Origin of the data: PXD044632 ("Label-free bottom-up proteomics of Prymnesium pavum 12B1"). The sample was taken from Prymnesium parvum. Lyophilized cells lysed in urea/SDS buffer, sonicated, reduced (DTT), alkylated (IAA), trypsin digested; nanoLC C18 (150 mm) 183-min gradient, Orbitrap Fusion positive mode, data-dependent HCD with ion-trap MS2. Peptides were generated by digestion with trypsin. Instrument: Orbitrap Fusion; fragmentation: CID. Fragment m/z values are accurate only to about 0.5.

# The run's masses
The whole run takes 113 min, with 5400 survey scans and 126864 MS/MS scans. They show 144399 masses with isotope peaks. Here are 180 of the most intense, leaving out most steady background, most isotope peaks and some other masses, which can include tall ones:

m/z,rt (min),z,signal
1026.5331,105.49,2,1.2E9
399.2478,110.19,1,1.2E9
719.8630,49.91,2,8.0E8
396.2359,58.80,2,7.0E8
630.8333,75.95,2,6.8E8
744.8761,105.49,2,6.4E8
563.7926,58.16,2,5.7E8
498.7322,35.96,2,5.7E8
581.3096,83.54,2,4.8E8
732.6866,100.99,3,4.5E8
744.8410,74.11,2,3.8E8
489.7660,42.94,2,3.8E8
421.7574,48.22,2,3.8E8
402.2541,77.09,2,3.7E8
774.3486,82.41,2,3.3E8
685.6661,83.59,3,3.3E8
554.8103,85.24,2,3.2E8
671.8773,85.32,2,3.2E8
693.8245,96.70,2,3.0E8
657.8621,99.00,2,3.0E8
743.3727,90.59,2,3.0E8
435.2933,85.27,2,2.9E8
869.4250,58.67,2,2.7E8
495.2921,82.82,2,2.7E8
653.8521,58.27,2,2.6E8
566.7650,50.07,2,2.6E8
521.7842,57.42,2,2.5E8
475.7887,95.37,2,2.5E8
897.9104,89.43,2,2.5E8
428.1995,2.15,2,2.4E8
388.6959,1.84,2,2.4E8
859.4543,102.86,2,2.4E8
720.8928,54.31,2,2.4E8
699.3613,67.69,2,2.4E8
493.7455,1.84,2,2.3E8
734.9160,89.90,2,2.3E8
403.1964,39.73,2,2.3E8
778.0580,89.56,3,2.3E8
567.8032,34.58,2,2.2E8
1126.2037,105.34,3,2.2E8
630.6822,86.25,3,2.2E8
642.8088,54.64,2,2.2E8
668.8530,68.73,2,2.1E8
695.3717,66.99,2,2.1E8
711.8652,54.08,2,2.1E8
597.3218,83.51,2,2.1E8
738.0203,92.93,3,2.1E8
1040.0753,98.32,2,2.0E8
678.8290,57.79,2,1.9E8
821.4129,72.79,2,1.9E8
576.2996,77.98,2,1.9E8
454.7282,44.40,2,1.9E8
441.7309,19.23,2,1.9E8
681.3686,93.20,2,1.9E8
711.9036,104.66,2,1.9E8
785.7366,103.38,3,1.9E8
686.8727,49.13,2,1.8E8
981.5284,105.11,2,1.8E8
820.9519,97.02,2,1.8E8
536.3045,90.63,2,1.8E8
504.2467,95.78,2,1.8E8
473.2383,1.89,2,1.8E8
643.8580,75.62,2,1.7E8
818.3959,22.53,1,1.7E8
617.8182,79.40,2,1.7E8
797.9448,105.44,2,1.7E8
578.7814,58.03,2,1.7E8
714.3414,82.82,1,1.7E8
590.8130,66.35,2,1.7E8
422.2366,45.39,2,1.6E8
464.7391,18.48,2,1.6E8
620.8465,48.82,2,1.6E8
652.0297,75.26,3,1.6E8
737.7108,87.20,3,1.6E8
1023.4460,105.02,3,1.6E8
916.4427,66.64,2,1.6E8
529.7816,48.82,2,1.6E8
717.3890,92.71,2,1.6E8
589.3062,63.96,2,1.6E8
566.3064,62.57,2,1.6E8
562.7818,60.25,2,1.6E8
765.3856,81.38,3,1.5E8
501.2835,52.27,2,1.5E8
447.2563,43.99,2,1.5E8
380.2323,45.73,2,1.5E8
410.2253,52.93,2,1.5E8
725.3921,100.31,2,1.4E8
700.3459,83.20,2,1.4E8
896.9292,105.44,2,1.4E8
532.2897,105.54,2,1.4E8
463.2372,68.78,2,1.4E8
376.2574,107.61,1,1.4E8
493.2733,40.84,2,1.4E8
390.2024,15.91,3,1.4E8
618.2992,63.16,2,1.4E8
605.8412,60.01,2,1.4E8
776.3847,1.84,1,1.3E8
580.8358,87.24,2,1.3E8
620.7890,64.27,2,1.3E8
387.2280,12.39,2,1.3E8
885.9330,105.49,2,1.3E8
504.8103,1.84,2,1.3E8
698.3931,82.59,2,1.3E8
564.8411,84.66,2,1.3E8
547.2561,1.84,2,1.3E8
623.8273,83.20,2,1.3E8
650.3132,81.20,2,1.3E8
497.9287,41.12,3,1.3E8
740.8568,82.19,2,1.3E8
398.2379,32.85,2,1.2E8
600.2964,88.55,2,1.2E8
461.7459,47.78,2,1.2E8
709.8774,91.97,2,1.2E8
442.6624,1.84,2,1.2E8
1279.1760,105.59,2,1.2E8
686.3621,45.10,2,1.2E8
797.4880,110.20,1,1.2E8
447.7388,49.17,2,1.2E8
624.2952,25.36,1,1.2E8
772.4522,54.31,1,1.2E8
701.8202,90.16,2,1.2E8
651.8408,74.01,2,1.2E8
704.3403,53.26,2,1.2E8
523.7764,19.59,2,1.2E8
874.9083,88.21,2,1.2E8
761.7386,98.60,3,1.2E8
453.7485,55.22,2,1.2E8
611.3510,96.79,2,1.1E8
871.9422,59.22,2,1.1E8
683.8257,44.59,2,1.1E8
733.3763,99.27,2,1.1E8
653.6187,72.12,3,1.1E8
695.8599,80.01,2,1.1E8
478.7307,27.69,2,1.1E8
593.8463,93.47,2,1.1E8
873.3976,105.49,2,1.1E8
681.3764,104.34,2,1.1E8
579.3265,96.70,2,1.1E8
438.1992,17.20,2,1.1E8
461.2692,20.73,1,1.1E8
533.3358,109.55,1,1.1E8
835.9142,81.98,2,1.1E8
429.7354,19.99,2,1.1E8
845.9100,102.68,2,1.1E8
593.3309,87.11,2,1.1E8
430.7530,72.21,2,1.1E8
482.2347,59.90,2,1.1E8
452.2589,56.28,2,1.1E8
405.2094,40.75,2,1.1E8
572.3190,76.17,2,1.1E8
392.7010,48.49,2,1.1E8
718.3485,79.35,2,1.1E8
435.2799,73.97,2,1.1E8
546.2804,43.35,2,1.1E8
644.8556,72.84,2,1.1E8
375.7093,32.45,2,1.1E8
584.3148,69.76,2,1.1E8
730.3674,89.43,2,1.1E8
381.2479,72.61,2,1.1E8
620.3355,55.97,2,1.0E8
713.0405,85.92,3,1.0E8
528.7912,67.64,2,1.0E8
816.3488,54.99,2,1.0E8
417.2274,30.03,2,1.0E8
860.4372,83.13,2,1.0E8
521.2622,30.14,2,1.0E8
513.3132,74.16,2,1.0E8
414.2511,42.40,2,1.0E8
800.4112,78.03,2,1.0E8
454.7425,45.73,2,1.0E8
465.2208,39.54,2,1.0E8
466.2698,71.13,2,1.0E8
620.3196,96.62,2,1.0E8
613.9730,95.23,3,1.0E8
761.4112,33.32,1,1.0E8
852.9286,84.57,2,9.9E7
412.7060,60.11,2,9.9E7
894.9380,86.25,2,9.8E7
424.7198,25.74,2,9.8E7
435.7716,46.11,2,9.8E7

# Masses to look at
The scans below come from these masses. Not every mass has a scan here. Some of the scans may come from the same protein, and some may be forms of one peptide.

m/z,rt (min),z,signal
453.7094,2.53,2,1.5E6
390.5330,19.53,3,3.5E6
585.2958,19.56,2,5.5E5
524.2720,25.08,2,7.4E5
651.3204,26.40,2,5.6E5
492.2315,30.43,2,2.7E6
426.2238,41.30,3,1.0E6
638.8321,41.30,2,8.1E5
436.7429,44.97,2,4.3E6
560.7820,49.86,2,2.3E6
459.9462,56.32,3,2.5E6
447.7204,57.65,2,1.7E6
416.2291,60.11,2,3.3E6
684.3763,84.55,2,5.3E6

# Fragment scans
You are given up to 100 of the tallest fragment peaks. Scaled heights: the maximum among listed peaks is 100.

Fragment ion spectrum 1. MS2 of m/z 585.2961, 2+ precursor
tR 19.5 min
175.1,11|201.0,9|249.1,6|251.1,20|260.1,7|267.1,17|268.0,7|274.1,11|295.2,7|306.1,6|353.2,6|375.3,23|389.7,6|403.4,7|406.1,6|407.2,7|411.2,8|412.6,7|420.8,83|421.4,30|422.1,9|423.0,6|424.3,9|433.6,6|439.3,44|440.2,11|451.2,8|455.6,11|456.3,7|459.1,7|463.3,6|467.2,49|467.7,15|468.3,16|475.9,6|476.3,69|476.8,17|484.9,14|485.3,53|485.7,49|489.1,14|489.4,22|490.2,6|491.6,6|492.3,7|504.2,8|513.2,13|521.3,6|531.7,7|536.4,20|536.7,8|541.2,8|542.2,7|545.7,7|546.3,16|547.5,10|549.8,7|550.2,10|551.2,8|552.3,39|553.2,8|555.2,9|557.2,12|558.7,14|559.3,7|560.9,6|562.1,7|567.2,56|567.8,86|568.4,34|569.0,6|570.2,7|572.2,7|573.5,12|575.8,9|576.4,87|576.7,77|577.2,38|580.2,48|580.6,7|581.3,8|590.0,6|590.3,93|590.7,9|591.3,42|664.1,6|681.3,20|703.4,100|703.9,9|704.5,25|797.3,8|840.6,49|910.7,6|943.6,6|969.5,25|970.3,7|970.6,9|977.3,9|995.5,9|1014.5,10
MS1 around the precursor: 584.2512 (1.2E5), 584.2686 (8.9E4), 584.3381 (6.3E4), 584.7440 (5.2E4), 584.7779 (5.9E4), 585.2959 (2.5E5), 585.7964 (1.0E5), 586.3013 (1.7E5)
Peak identities: 175.1 is y1 +R | 274.1 is y2 +V | 375.3 is y3 +T | 590.3 is y5 +TN | 703.4 is y6 +L | 840.6 is y7 +H | 420.8 is y7^2 | 969.5 is y8 +E | 485.3 is y8^2 | 549.8 is y9^2 +E | 201.0 is b2 +AE | 467.2 is b4 +EH | 580.2 is b5 +L | 681.3 is b6 +T | 995.5 is b9 +NTV | 572.2 is y5-H2O | 576.4 is precursor-H2O^2
Potential peptides:
* AEEHLTNTVR | very strong, 99%

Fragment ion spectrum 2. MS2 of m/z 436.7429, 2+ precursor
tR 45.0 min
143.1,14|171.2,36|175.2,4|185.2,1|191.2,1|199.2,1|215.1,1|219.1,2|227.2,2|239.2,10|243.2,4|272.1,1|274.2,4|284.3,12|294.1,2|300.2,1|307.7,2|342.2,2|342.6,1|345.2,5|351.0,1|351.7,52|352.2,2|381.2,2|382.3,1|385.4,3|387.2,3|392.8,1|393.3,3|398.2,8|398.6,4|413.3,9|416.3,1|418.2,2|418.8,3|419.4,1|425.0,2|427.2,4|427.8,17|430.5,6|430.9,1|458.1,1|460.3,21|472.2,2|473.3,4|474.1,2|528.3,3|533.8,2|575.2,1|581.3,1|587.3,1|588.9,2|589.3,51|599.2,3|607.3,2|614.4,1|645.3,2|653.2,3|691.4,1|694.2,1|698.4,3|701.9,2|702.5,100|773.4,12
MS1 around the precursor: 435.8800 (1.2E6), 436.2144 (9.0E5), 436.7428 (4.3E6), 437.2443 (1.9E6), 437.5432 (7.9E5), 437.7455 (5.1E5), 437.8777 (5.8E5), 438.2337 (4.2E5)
Peak identities: 175.2 is y1 +R | 274.2 is y2 +V | 345.2 is y3 +A | 460.3 is y4 +D | 589.3 is y5 +E | 702.5 is y6 +I | 351.7 is y6^2 | 773.4 is y7 +A | 387.2 is y7^2 | 171.2 is b2 +VA | 284.3 is b3 +I | 413.3 is b4 +E | 528.3 is b5 +D | 599.2 is b6 +A | 698.4 is b7 +V | 143.1 is a2 | 385.4 is a4 | 427.8 is precursor-H2O^2
Potential peptides:
* VAIEDAVR | very strong, 99%

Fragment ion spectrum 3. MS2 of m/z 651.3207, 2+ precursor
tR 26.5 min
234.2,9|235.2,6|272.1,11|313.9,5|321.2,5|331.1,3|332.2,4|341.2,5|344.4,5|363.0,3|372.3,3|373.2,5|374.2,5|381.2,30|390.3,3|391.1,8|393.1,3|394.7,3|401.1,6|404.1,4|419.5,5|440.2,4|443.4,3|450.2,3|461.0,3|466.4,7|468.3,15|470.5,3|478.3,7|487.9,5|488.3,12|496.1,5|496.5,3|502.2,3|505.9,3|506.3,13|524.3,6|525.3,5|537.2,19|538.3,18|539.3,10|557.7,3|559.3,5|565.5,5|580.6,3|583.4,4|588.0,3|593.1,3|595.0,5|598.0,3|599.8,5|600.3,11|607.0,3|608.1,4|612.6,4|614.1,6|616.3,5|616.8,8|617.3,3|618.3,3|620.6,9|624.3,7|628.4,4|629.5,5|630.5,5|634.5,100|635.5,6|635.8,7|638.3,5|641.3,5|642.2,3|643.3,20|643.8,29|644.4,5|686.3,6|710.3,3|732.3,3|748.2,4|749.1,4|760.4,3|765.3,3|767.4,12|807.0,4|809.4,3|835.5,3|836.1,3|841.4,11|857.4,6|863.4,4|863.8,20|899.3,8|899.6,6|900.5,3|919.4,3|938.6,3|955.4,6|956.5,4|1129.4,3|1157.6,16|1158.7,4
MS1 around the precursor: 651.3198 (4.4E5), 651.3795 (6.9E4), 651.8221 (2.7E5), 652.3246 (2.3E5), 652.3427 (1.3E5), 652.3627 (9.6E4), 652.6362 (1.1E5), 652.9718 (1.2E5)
Peak identities: no assignments
Potential peptides: unknown

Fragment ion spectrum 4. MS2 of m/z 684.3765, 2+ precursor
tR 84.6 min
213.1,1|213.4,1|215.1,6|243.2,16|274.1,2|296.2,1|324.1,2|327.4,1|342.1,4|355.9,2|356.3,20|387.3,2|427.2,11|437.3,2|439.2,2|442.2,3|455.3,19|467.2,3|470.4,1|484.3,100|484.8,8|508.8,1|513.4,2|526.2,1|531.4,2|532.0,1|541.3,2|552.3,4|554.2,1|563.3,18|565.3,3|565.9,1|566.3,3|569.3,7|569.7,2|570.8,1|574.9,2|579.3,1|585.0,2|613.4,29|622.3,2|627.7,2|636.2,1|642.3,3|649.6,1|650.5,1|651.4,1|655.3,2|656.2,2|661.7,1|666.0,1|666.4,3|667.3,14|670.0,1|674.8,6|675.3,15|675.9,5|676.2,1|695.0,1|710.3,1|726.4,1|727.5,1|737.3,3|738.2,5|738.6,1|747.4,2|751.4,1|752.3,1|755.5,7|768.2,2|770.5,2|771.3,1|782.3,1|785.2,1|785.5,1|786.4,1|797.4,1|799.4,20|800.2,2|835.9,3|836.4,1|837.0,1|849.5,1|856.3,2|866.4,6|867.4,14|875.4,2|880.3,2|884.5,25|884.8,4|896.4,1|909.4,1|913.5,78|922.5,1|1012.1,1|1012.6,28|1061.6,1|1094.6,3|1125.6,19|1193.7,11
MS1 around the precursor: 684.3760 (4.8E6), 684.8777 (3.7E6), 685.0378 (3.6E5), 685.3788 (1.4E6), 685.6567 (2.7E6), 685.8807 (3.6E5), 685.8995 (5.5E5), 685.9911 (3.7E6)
Peak identities: 274.1 is y2 +VR | 484.3 is y4 +PL | 613.4 is y5 +E | 799.4 is y7 +DA | 913.5 is y8 +N | 1012.6 is y9 +V | 1125.6 is y10 +L | 563.3 is y10^2 | 243.2 is b2 +LE | 356.3 is b3 +L | 455.3 is b4 +V | 569.3 is b5 +N | 755.5 is b7 +DA | 884.5 is b8 +E | 1094.6 is b10 +PL | 1193.7 is b11 +V | 552.3 is b5-NH3 | 667.3 is b6-NH3 | 737.3 is b7-H2O | 866.4 is b8-H2O | 867.4 is b8-NH3 | 215.1 is a2 | 427.2 is a4 | 541.3 is a5 | 675.3 is precursor-H2O^2
Potential peptides:
* LELVNDAEPLVR | very strong, 99%

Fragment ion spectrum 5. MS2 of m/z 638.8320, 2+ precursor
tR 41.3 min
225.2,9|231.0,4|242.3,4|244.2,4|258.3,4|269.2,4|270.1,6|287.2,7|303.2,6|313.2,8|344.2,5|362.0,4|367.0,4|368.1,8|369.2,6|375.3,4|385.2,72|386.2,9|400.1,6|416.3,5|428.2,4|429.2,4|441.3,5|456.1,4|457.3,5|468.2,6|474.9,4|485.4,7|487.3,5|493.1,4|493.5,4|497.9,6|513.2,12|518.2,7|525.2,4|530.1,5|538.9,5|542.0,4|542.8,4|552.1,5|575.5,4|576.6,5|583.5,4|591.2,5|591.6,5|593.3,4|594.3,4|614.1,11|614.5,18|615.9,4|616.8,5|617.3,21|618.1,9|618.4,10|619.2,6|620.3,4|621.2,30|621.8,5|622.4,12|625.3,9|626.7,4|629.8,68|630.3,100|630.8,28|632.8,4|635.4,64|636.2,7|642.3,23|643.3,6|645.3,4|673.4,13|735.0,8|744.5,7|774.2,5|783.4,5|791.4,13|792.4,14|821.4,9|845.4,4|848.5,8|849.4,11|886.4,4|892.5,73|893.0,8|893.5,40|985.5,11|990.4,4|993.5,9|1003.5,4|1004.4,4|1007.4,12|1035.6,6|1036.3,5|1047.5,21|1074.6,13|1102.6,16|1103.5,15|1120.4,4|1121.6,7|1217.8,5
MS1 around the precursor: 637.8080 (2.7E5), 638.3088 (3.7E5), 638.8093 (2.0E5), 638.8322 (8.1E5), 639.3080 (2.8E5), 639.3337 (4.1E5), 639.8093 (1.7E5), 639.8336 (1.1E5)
Peak identities: 375.3 is y3 +TVR | 635.4 is y5 +PY | 821.4 is y7 +GE | 892.5 is y8 +A | 1007.4 is y9 +D | 1120.4 is y10 +L | 270.1 is b2 +RL | 385.2 is b3 +D | 456.1 is b4 +A | 513.2 is b5 +G | 642.3 is b6 +E | 1003.5 is b9 +PYT | 1102.6 is b10 +V | 617.3 is y5-H2O | 990.4 is y9-NH3 | 368.1 is b3-NH3 | 625.3 is b6-NH3 | 985.5 is b9-H2O | 242.3 is a2 | 428.2 is a4 | 630.3 is precursor-H2O^2 | 386.2 is b3 iso1 | 618.1 is y5-H2O iso1 | 636.2 is y5 iso1 | 643.3 is b6 iso1
Potential peptides:
* RLDAGEPYTVR | very strong, 99%

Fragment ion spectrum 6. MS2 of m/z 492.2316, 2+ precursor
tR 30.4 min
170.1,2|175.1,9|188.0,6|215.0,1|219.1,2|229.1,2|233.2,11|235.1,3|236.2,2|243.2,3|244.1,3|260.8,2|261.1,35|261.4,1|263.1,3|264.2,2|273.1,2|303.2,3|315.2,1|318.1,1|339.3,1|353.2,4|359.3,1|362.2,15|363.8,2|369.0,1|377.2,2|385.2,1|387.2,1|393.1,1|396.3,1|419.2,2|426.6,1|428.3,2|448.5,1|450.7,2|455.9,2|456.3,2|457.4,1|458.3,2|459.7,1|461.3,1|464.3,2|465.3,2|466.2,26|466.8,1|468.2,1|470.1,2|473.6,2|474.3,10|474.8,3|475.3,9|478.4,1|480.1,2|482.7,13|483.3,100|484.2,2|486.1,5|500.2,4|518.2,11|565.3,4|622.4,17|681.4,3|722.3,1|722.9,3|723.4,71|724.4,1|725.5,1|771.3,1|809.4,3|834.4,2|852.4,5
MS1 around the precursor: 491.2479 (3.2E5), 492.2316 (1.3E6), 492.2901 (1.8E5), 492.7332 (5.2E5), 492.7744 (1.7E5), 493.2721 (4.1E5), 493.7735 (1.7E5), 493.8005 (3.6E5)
Peak identities: 175.1 is y1 +R | 303.2 is y2 +Q | 466.2 is y3 +Y | 565.3 is y4 +V | 622.4 is y5 +G | 723.4 is y6 +T | 852.4 is y7 +E | 261.1 is b2 +ME | 518.2 is b5 +TGV | 681.4 is b6 +Y | 809.4 is b7 +Q | 353.2 is y6-H2O^2 | 243.2 is b2-H2O | 500.2 is b5-H2O | 233.2 is a2 | 362.2 is b3 or y6^2 | 483.3 is precursor-H2O^2 | 724.4 is y6 iso1
Potential peptides:
* METGVYQR | very strong, 99%

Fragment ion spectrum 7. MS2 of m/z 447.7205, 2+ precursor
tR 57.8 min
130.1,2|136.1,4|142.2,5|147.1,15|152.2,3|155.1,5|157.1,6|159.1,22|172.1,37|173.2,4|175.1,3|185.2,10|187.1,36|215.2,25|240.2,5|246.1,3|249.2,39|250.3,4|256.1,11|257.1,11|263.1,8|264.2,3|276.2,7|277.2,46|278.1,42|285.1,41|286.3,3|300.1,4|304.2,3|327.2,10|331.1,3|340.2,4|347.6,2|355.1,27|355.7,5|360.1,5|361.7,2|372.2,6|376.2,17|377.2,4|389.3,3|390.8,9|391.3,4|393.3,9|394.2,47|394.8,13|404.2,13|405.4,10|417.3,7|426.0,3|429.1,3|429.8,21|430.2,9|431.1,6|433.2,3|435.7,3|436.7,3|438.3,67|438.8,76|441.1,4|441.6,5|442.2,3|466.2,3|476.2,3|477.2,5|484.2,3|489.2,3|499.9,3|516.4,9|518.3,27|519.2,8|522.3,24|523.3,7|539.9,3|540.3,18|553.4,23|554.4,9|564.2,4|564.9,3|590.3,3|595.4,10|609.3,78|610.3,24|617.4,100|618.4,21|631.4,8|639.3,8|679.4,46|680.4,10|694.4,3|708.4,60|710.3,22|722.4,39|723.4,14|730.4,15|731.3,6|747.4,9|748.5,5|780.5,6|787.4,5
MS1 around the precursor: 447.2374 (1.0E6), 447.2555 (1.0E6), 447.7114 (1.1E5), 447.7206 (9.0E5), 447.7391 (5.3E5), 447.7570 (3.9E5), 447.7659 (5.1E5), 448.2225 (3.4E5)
Peak identities: 147.1 is y1 +K | 393.3 is y3 +DM | 540.3 is y4 +F | 639.3 is y5 +V | 710.3 is y6 +A | 404.2 is y7^2 +P | 185.2 is b2 +SP | 256.1 is b3 +A | 355.1 is b4 +V | 617.4 is b6 +FD | 130.1 is y1-NH3 | 376.2 is y3-NH3 | 522.3 is y4-H2O | 484.2 is b5-H2O | 730.4 is b7-H2O | 157.1 is a2 | 438.8 is precursor-H2O^2 | 377.2 is y3-NH3 iso1 | 618.4 is b6 iso1 | 731.3 is b7-H2O iso1
Potential peptides:
* SPAVFDMK | very strong, 99%

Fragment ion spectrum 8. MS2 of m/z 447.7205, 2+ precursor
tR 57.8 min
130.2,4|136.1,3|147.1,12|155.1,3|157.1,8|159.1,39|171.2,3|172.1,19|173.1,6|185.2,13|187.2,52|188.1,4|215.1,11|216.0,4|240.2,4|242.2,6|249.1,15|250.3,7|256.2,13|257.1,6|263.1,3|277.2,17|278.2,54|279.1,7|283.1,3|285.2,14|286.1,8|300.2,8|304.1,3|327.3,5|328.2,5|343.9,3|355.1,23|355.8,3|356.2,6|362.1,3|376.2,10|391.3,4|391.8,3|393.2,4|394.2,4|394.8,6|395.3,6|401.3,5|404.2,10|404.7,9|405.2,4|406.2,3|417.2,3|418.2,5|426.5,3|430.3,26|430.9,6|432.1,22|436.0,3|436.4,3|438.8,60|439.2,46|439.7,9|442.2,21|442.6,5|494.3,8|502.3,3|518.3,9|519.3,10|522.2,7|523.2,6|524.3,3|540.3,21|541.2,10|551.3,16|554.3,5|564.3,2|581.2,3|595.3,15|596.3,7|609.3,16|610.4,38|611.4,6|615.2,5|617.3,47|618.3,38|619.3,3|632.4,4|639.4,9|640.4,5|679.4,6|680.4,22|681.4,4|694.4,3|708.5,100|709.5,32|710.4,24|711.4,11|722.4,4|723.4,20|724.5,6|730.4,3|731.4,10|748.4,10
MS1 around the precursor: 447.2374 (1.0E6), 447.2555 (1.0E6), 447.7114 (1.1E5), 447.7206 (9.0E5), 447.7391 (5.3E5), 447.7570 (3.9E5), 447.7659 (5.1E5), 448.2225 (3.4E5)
Same precursor as scan 7 and at about the same time. Recurring here: that scan's b2, b3, b6, y1, y3, y4, y5 and y6.
Peak identities: 147.1 is y1 +K | 278.2 is y2 +M | 393.2 is y3 +D | 540.3 is y4 +F | 639.4 is y5 +V | 710.4 is y6 +A | 185.2 is b2 +SP | 256.2 is b3 +A | 502.3 is b5 +VF | 617.3 is b6 +D | 748.4 is b7 +M | 130.2 is y1-NH3 | 522.2 is y4-H2O | 730.4 is b7-H2O | 157.1 is a2 | 438.8 is precursor-H2O^2 | 541.2 is y4 iso1 | 640.4 is y5 iso1 | 711.4 is y6 iso1
Potential peptides:
* SPAVFDMK | very strong, 99%

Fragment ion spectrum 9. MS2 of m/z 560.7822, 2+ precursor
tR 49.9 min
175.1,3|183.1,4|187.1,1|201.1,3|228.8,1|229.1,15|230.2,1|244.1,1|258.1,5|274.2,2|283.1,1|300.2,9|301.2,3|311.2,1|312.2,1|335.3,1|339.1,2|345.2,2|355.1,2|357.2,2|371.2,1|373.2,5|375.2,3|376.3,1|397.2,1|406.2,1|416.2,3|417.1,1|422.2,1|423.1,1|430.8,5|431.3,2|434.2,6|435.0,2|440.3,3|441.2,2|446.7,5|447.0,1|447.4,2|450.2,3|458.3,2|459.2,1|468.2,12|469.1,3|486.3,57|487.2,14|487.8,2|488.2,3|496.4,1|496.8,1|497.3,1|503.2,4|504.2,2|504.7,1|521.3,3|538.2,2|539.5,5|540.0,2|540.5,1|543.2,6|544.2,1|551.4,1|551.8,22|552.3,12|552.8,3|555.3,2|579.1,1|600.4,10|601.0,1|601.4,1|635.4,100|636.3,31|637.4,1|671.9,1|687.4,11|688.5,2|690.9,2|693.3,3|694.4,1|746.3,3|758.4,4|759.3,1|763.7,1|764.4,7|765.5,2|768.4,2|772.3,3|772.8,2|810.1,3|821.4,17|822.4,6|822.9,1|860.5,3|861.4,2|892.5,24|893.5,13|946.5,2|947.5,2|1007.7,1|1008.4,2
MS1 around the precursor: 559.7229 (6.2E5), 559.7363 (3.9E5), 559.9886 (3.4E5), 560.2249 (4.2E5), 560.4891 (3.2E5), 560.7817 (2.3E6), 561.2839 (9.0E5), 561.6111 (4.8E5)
Compared with scan 5, this peptide measures about 156.10 Da lighter. The peaks in common include scan 5's y3, y5, y7 and y8. Moved by the same mass: that scan's b3 to 229.1 (b2 here), b4 to 300.2 (b3 here), b6 to 486.3 (b5 here).
Peak identities: 175.1 is y1 +R | 375.2 is y3 +TV | 635.4 is y5 +PY | 764.4 is y6 +E | 821.4 is y7 +G | 892.5 is y8 +A | 229.1 is b2 +LD | 300.2 is b3 +A | 486.3 is b5 +GE | 746.3 is b7 +PY | 521.3 is y4-NH3 | 468.2 is b5-H2O | 201.1 is a2 | 458.3 is a5 | 551.8 is precursor-H2O^2 | 376.3 is y3 iso1 | 469.1 is b5-H2O iso1 | 487.2 is b5 iso1 | 636.3 is y5 iso1 | 765.5 is y6 iso1 | 822.4 is y7 iso1 | 893.5 is y8 iso1
Potential peptides:
* LDAGEPYTVR | very strong, 99%

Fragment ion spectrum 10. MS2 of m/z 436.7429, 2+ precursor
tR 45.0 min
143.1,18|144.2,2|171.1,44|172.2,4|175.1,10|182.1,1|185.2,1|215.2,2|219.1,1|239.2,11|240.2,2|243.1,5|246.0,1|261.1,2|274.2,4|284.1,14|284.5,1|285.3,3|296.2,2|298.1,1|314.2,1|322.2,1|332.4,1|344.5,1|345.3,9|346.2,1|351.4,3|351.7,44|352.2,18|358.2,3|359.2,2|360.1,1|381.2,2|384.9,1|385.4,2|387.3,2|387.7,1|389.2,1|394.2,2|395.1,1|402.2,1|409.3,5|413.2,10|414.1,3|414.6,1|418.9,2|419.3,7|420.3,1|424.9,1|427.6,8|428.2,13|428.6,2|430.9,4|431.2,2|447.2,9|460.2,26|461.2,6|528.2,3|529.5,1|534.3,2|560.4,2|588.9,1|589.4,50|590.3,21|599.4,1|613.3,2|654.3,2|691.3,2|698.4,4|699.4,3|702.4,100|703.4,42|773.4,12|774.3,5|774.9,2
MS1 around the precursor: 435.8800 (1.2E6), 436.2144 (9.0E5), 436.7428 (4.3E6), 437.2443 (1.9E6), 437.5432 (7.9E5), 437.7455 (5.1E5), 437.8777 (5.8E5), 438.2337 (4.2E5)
Same precursor as scan 2 and at about the same time. The peaks in common include that scan's y2, y3, y4, y5, y6, y6^2, y7 and y7^2.
Peak identities: 175.1 is y1 +R | 274.2 is y2 +V | 345.3 is y3 +A | 460.2 is y4 +D | 589.4 is y5 +E | 702.4 is y6 +I | 351.7 is y6^2 | 773.4 is y7 +A | 387.3 is y7^2 | 171.1 is b2 +VA | 284.1 is b3 +I | 413.2 is b4 +E | 528.2 is b5 +D | 698.4 is b7 +AV | 143.1 is a2 | 427.6 is precursor-H2O^2 | 414.1 is b4 iso1 | 461.2 is y4 iso1 | 590.3 is y5 iso1 | 703.4 is y6 iso1 | 774.3 is y7 iso1
Potential peptides:
* VAIEDAVR | very strong, 99%

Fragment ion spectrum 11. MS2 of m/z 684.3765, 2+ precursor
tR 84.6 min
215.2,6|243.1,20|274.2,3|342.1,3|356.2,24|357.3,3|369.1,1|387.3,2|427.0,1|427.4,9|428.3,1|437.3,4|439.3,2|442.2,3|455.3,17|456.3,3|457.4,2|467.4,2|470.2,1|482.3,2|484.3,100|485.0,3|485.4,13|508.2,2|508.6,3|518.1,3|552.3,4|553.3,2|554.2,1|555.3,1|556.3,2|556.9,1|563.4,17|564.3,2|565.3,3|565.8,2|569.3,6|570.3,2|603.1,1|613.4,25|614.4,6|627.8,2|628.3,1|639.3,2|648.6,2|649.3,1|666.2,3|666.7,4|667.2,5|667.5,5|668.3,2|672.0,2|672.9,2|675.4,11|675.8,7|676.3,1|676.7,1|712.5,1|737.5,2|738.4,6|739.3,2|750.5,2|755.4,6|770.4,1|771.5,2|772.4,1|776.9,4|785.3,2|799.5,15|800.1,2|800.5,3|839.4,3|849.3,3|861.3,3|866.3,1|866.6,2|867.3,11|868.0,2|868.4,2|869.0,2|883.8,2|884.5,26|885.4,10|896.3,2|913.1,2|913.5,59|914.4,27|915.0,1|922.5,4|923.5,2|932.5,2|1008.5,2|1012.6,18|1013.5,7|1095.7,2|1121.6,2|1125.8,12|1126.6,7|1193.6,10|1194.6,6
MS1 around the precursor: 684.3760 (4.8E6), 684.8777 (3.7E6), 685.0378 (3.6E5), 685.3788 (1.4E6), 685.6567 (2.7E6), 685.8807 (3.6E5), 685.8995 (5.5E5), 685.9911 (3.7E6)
Same precursor as scan 4 and at about the same time. Shared peaks include that scan's y2, y4, y5, y7, y8, y9, y10 and y10^2.
Peak identities: 274.2 is y2 +VR | 484.3 is y4 +PL | 613.4 is y5 +E | 799.5 is y7 +DA | 913.5 is y8 +N | 1012.6 is y9 +V | 1125.8 is y10 +L | 563.4 is y10^2 | 243.1 is b2 +LE | 356.2 is b3 +L | 455.3 is b4 +V | 569.3 is b5 +N | 755.4 is b7 +DA | 884.5 is b8 +E | 1193.6 is b11 +PLV | 437.3 is b4-H2O | 552.3 is b5-NH3 | 737.5 is b7-H2O | 738.4 is b7-NH3 | 867.3 is b8-NH3 | 215.2 is a2 | 427.4 is a4 | 675.4 is precursor-H2O^2 | 357.3 is b3 iso1 | 456.3 is b4 iso1 | 553.3 is b5-NH3 iso1 | 570.3 is b5 iso1 | 614.4 is y5 iso1 | 739.3 is b7-NH3 iso1 | 885.4 is b8 iso1 | 914.4 is y8 iso1 | 1013.5 is y9 iso1 | 1126.6 is y10 iso1 | 1194.6 is b11 iso1
Potential peptides:
* LELVNDAEPLVR | very strong, 99%

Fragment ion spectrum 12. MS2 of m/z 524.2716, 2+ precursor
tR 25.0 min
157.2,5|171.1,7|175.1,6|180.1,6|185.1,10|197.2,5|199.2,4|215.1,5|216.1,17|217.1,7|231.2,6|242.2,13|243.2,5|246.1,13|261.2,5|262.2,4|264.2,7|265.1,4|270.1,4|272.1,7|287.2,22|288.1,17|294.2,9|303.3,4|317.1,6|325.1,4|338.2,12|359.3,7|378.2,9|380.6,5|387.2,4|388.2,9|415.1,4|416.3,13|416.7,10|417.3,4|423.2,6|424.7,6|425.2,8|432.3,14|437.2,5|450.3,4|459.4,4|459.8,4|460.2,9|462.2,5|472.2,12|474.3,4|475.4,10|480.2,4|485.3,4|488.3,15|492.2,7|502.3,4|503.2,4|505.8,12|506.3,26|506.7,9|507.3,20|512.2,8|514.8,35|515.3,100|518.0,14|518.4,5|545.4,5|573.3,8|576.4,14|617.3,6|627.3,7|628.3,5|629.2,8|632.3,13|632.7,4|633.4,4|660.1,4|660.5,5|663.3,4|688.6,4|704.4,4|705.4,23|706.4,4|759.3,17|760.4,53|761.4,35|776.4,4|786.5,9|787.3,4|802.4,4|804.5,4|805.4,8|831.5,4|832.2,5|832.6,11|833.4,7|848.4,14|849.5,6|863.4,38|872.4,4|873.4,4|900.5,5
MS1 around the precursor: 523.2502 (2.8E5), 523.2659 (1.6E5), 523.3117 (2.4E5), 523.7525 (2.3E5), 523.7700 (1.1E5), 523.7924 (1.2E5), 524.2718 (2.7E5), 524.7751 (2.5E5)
Peak identities: 175.1 is y1 +R | 246.1 is y2 +A | 388.2 is y4 +AA | 475.4 is y5 +S | 576.4 is y6 +T | 705.4 is y7 +E | 776.4 is y8 +A | 863.4 is y9 +S | 432.3 is y9^2 | 185.1 is b2 +AL | 272.1 is b3 +S | 472.2 is b5 +AE | 573.3 is b6 +T | 802.4 is b9 +SAA | 759.3 is y8-NH3 | 632.3 is a7 | 515.3 is precursor-H2O^2 | 706.4 is y7 iso1
Potential peptides:
* ALSAETSAAAR | very strong, 99%

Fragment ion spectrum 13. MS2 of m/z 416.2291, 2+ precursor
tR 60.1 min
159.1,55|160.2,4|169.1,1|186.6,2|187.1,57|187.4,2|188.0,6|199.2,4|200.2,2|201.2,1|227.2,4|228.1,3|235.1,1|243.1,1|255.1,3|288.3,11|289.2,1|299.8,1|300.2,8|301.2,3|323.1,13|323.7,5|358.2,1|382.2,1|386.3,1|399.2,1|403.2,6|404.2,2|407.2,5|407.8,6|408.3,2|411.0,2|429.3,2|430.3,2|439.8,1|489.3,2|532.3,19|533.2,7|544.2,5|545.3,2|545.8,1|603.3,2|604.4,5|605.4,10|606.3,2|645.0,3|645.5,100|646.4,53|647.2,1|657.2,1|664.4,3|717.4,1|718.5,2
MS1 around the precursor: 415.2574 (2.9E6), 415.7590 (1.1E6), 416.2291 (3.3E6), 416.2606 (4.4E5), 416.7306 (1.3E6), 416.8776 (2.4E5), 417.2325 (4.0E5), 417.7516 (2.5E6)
Peak identities: 288.3 is y2 +LR | 403.2 is y3 +D | 532.3 is y4 +E | 645.5 is y5 +L | 323.1 is y5^2 | 187.1 is b2 +SV | 300.2 is b3 +L | 429.3 is b4 +E | 544.2 is b5 +D | 159.1 is a2 | 407.2 is precursor-H2O^2 | 533.2 is y4 iso1 | 545.3 is b5 iso1 | 646.4 is y5 iso1
Potential peptides:
* SVLEDLR | very strong, 99%

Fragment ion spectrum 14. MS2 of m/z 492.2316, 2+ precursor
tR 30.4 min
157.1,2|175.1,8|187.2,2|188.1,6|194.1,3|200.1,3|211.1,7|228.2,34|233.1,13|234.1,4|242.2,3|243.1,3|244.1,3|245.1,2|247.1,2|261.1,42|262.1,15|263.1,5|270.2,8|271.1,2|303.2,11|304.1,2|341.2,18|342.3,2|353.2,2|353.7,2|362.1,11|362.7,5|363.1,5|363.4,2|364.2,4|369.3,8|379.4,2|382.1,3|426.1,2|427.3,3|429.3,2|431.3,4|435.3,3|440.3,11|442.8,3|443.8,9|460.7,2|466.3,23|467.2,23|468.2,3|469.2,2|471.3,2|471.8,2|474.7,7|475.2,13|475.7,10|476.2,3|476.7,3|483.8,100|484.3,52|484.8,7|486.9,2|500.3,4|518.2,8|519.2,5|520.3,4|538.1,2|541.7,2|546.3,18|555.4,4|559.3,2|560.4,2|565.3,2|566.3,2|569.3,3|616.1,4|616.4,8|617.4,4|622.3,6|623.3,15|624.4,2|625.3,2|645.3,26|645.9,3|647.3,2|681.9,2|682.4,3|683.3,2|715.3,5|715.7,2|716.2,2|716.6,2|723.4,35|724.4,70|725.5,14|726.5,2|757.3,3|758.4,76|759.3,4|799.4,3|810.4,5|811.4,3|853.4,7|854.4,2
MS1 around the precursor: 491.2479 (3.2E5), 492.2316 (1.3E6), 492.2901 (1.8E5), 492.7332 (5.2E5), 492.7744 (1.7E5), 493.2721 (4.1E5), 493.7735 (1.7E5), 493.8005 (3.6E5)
The same precursor as scan 6 and at about the same time. Recurring here: scan 6's b2, b5, y1, y2, y3, y5 and y6.
Peak identities: 175.1 is y1 +R | 303.2 is y2 +Q | 466.3 is y3 +Y | 622.3 is y5 +GV | 723.4 is y6 +T | 261.1 is b2 +ME | 362.1 is b3 +T | 518.2 is b5 +GV | 500.3 is b5-H2O | 233.1 is a2
Potential peptides:
* METGVYQR | very strong, 99%

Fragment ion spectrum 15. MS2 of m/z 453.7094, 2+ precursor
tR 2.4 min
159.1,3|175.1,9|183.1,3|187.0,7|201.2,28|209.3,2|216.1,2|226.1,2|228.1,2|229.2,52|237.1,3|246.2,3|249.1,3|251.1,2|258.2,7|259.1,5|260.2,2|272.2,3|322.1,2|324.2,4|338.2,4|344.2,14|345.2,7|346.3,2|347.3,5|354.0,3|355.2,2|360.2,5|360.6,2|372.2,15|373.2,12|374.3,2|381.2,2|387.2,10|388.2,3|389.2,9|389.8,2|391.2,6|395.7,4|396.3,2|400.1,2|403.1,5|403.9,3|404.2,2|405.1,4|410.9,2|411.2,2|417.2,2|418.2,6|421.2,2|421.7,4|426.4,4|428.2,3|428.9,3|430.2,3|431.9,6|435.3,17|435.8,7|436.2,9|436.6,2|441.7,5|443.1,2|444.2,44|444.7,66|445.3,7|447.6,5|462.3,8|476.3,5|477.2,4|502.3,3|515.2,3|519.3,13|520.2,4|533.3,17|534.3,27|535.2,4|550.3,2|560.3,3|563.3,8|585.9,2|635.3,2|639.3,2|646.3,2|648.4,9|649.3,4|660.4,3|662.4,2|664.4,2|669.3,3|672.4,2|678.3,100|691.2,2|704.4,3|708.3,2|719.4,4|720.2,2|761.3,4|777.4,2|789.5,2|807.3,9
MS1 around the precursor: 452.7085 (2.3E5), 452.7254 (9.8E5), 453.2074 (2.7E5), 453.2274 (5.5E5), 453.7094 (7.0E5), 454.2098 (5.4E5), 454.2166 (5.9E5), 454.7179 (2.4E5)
Peak identities: 175.1 is y1 +R | 246.2 is y2 +A | 347.3 is y3 +T | 462.3 is y4 +D | 563.3 is y5 +T | 678.3 is y6 +D | 807.3 is y7 +E | 229.2 is b2 +VE | 344.2 is b3 +D | 560.3 is b5 +TD | 201.2 is a2 | 444.7 is precursor-H2O^2
Potential peptides:
* VEDTDTAR | very strong, 99%

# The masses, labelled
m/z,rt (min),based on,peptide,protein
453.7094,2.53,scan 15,VEDTDTAR,glutamate--tRNA ligase (A0AB34K5V5)
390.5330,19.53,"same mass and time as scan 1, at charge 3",AEEHLTNTVR,glutamate--tRNA ligase (A0AB34K5V5)
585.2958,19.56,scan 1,AEEHLTNTVR,glutamate--tRNA ligase (A0AB34K5V5)
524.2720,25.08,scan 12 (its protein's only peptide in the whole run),ALSAETSAAAR,PDZ domain-containing protein (A0AB34JNZ8) (rests on one peptide)
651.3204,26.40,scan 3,unassigned,-
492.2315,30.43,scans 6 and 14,METGVYQR,glutamate--tRNA ligase (A0AB34K5V5)
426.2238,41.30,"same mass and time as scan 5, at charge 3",RLDAGEPYTVR,glutamate--tRNA ligase (A0AB34K5V5)
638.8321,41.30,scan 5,RLDAGEPYTVR,glutamate--tRNA ligase (A0AB34K5V5)
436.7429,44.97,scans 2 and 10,VAIEDAVR,glutamate--tRNA ligase (A0AB34K5V5)
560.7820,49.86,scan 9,LDAGEPYTVR,glutamate--tRNA ligase (A0AB34K5V5)
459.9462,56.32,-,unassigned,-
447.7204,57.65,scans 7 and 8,SPAVFDMK,glutamate--tRNA ligase (A0AB34K5V5)
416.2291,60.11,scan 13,SVLEDLR,glutamate--tRNA ligase (A0AB34K5V5)
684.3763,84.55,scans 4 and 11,LELVNDAEPLVR,glutamate--tRNA ligase (A0AB34K5V5)

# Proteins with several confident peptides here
- Scans 1, 2, 4, 5, 6, 7, 8, 9, 10, 11, 13, 14 and 15: 9 peptides of glutamate--tRNA ligase (AB1Y20_009695, A0AB34K5V5). These scans cover residues 90-97, 105-111, 136-143, 195-205, 214-221, 265-274, 360-367 and 418-429 of its 556 residues.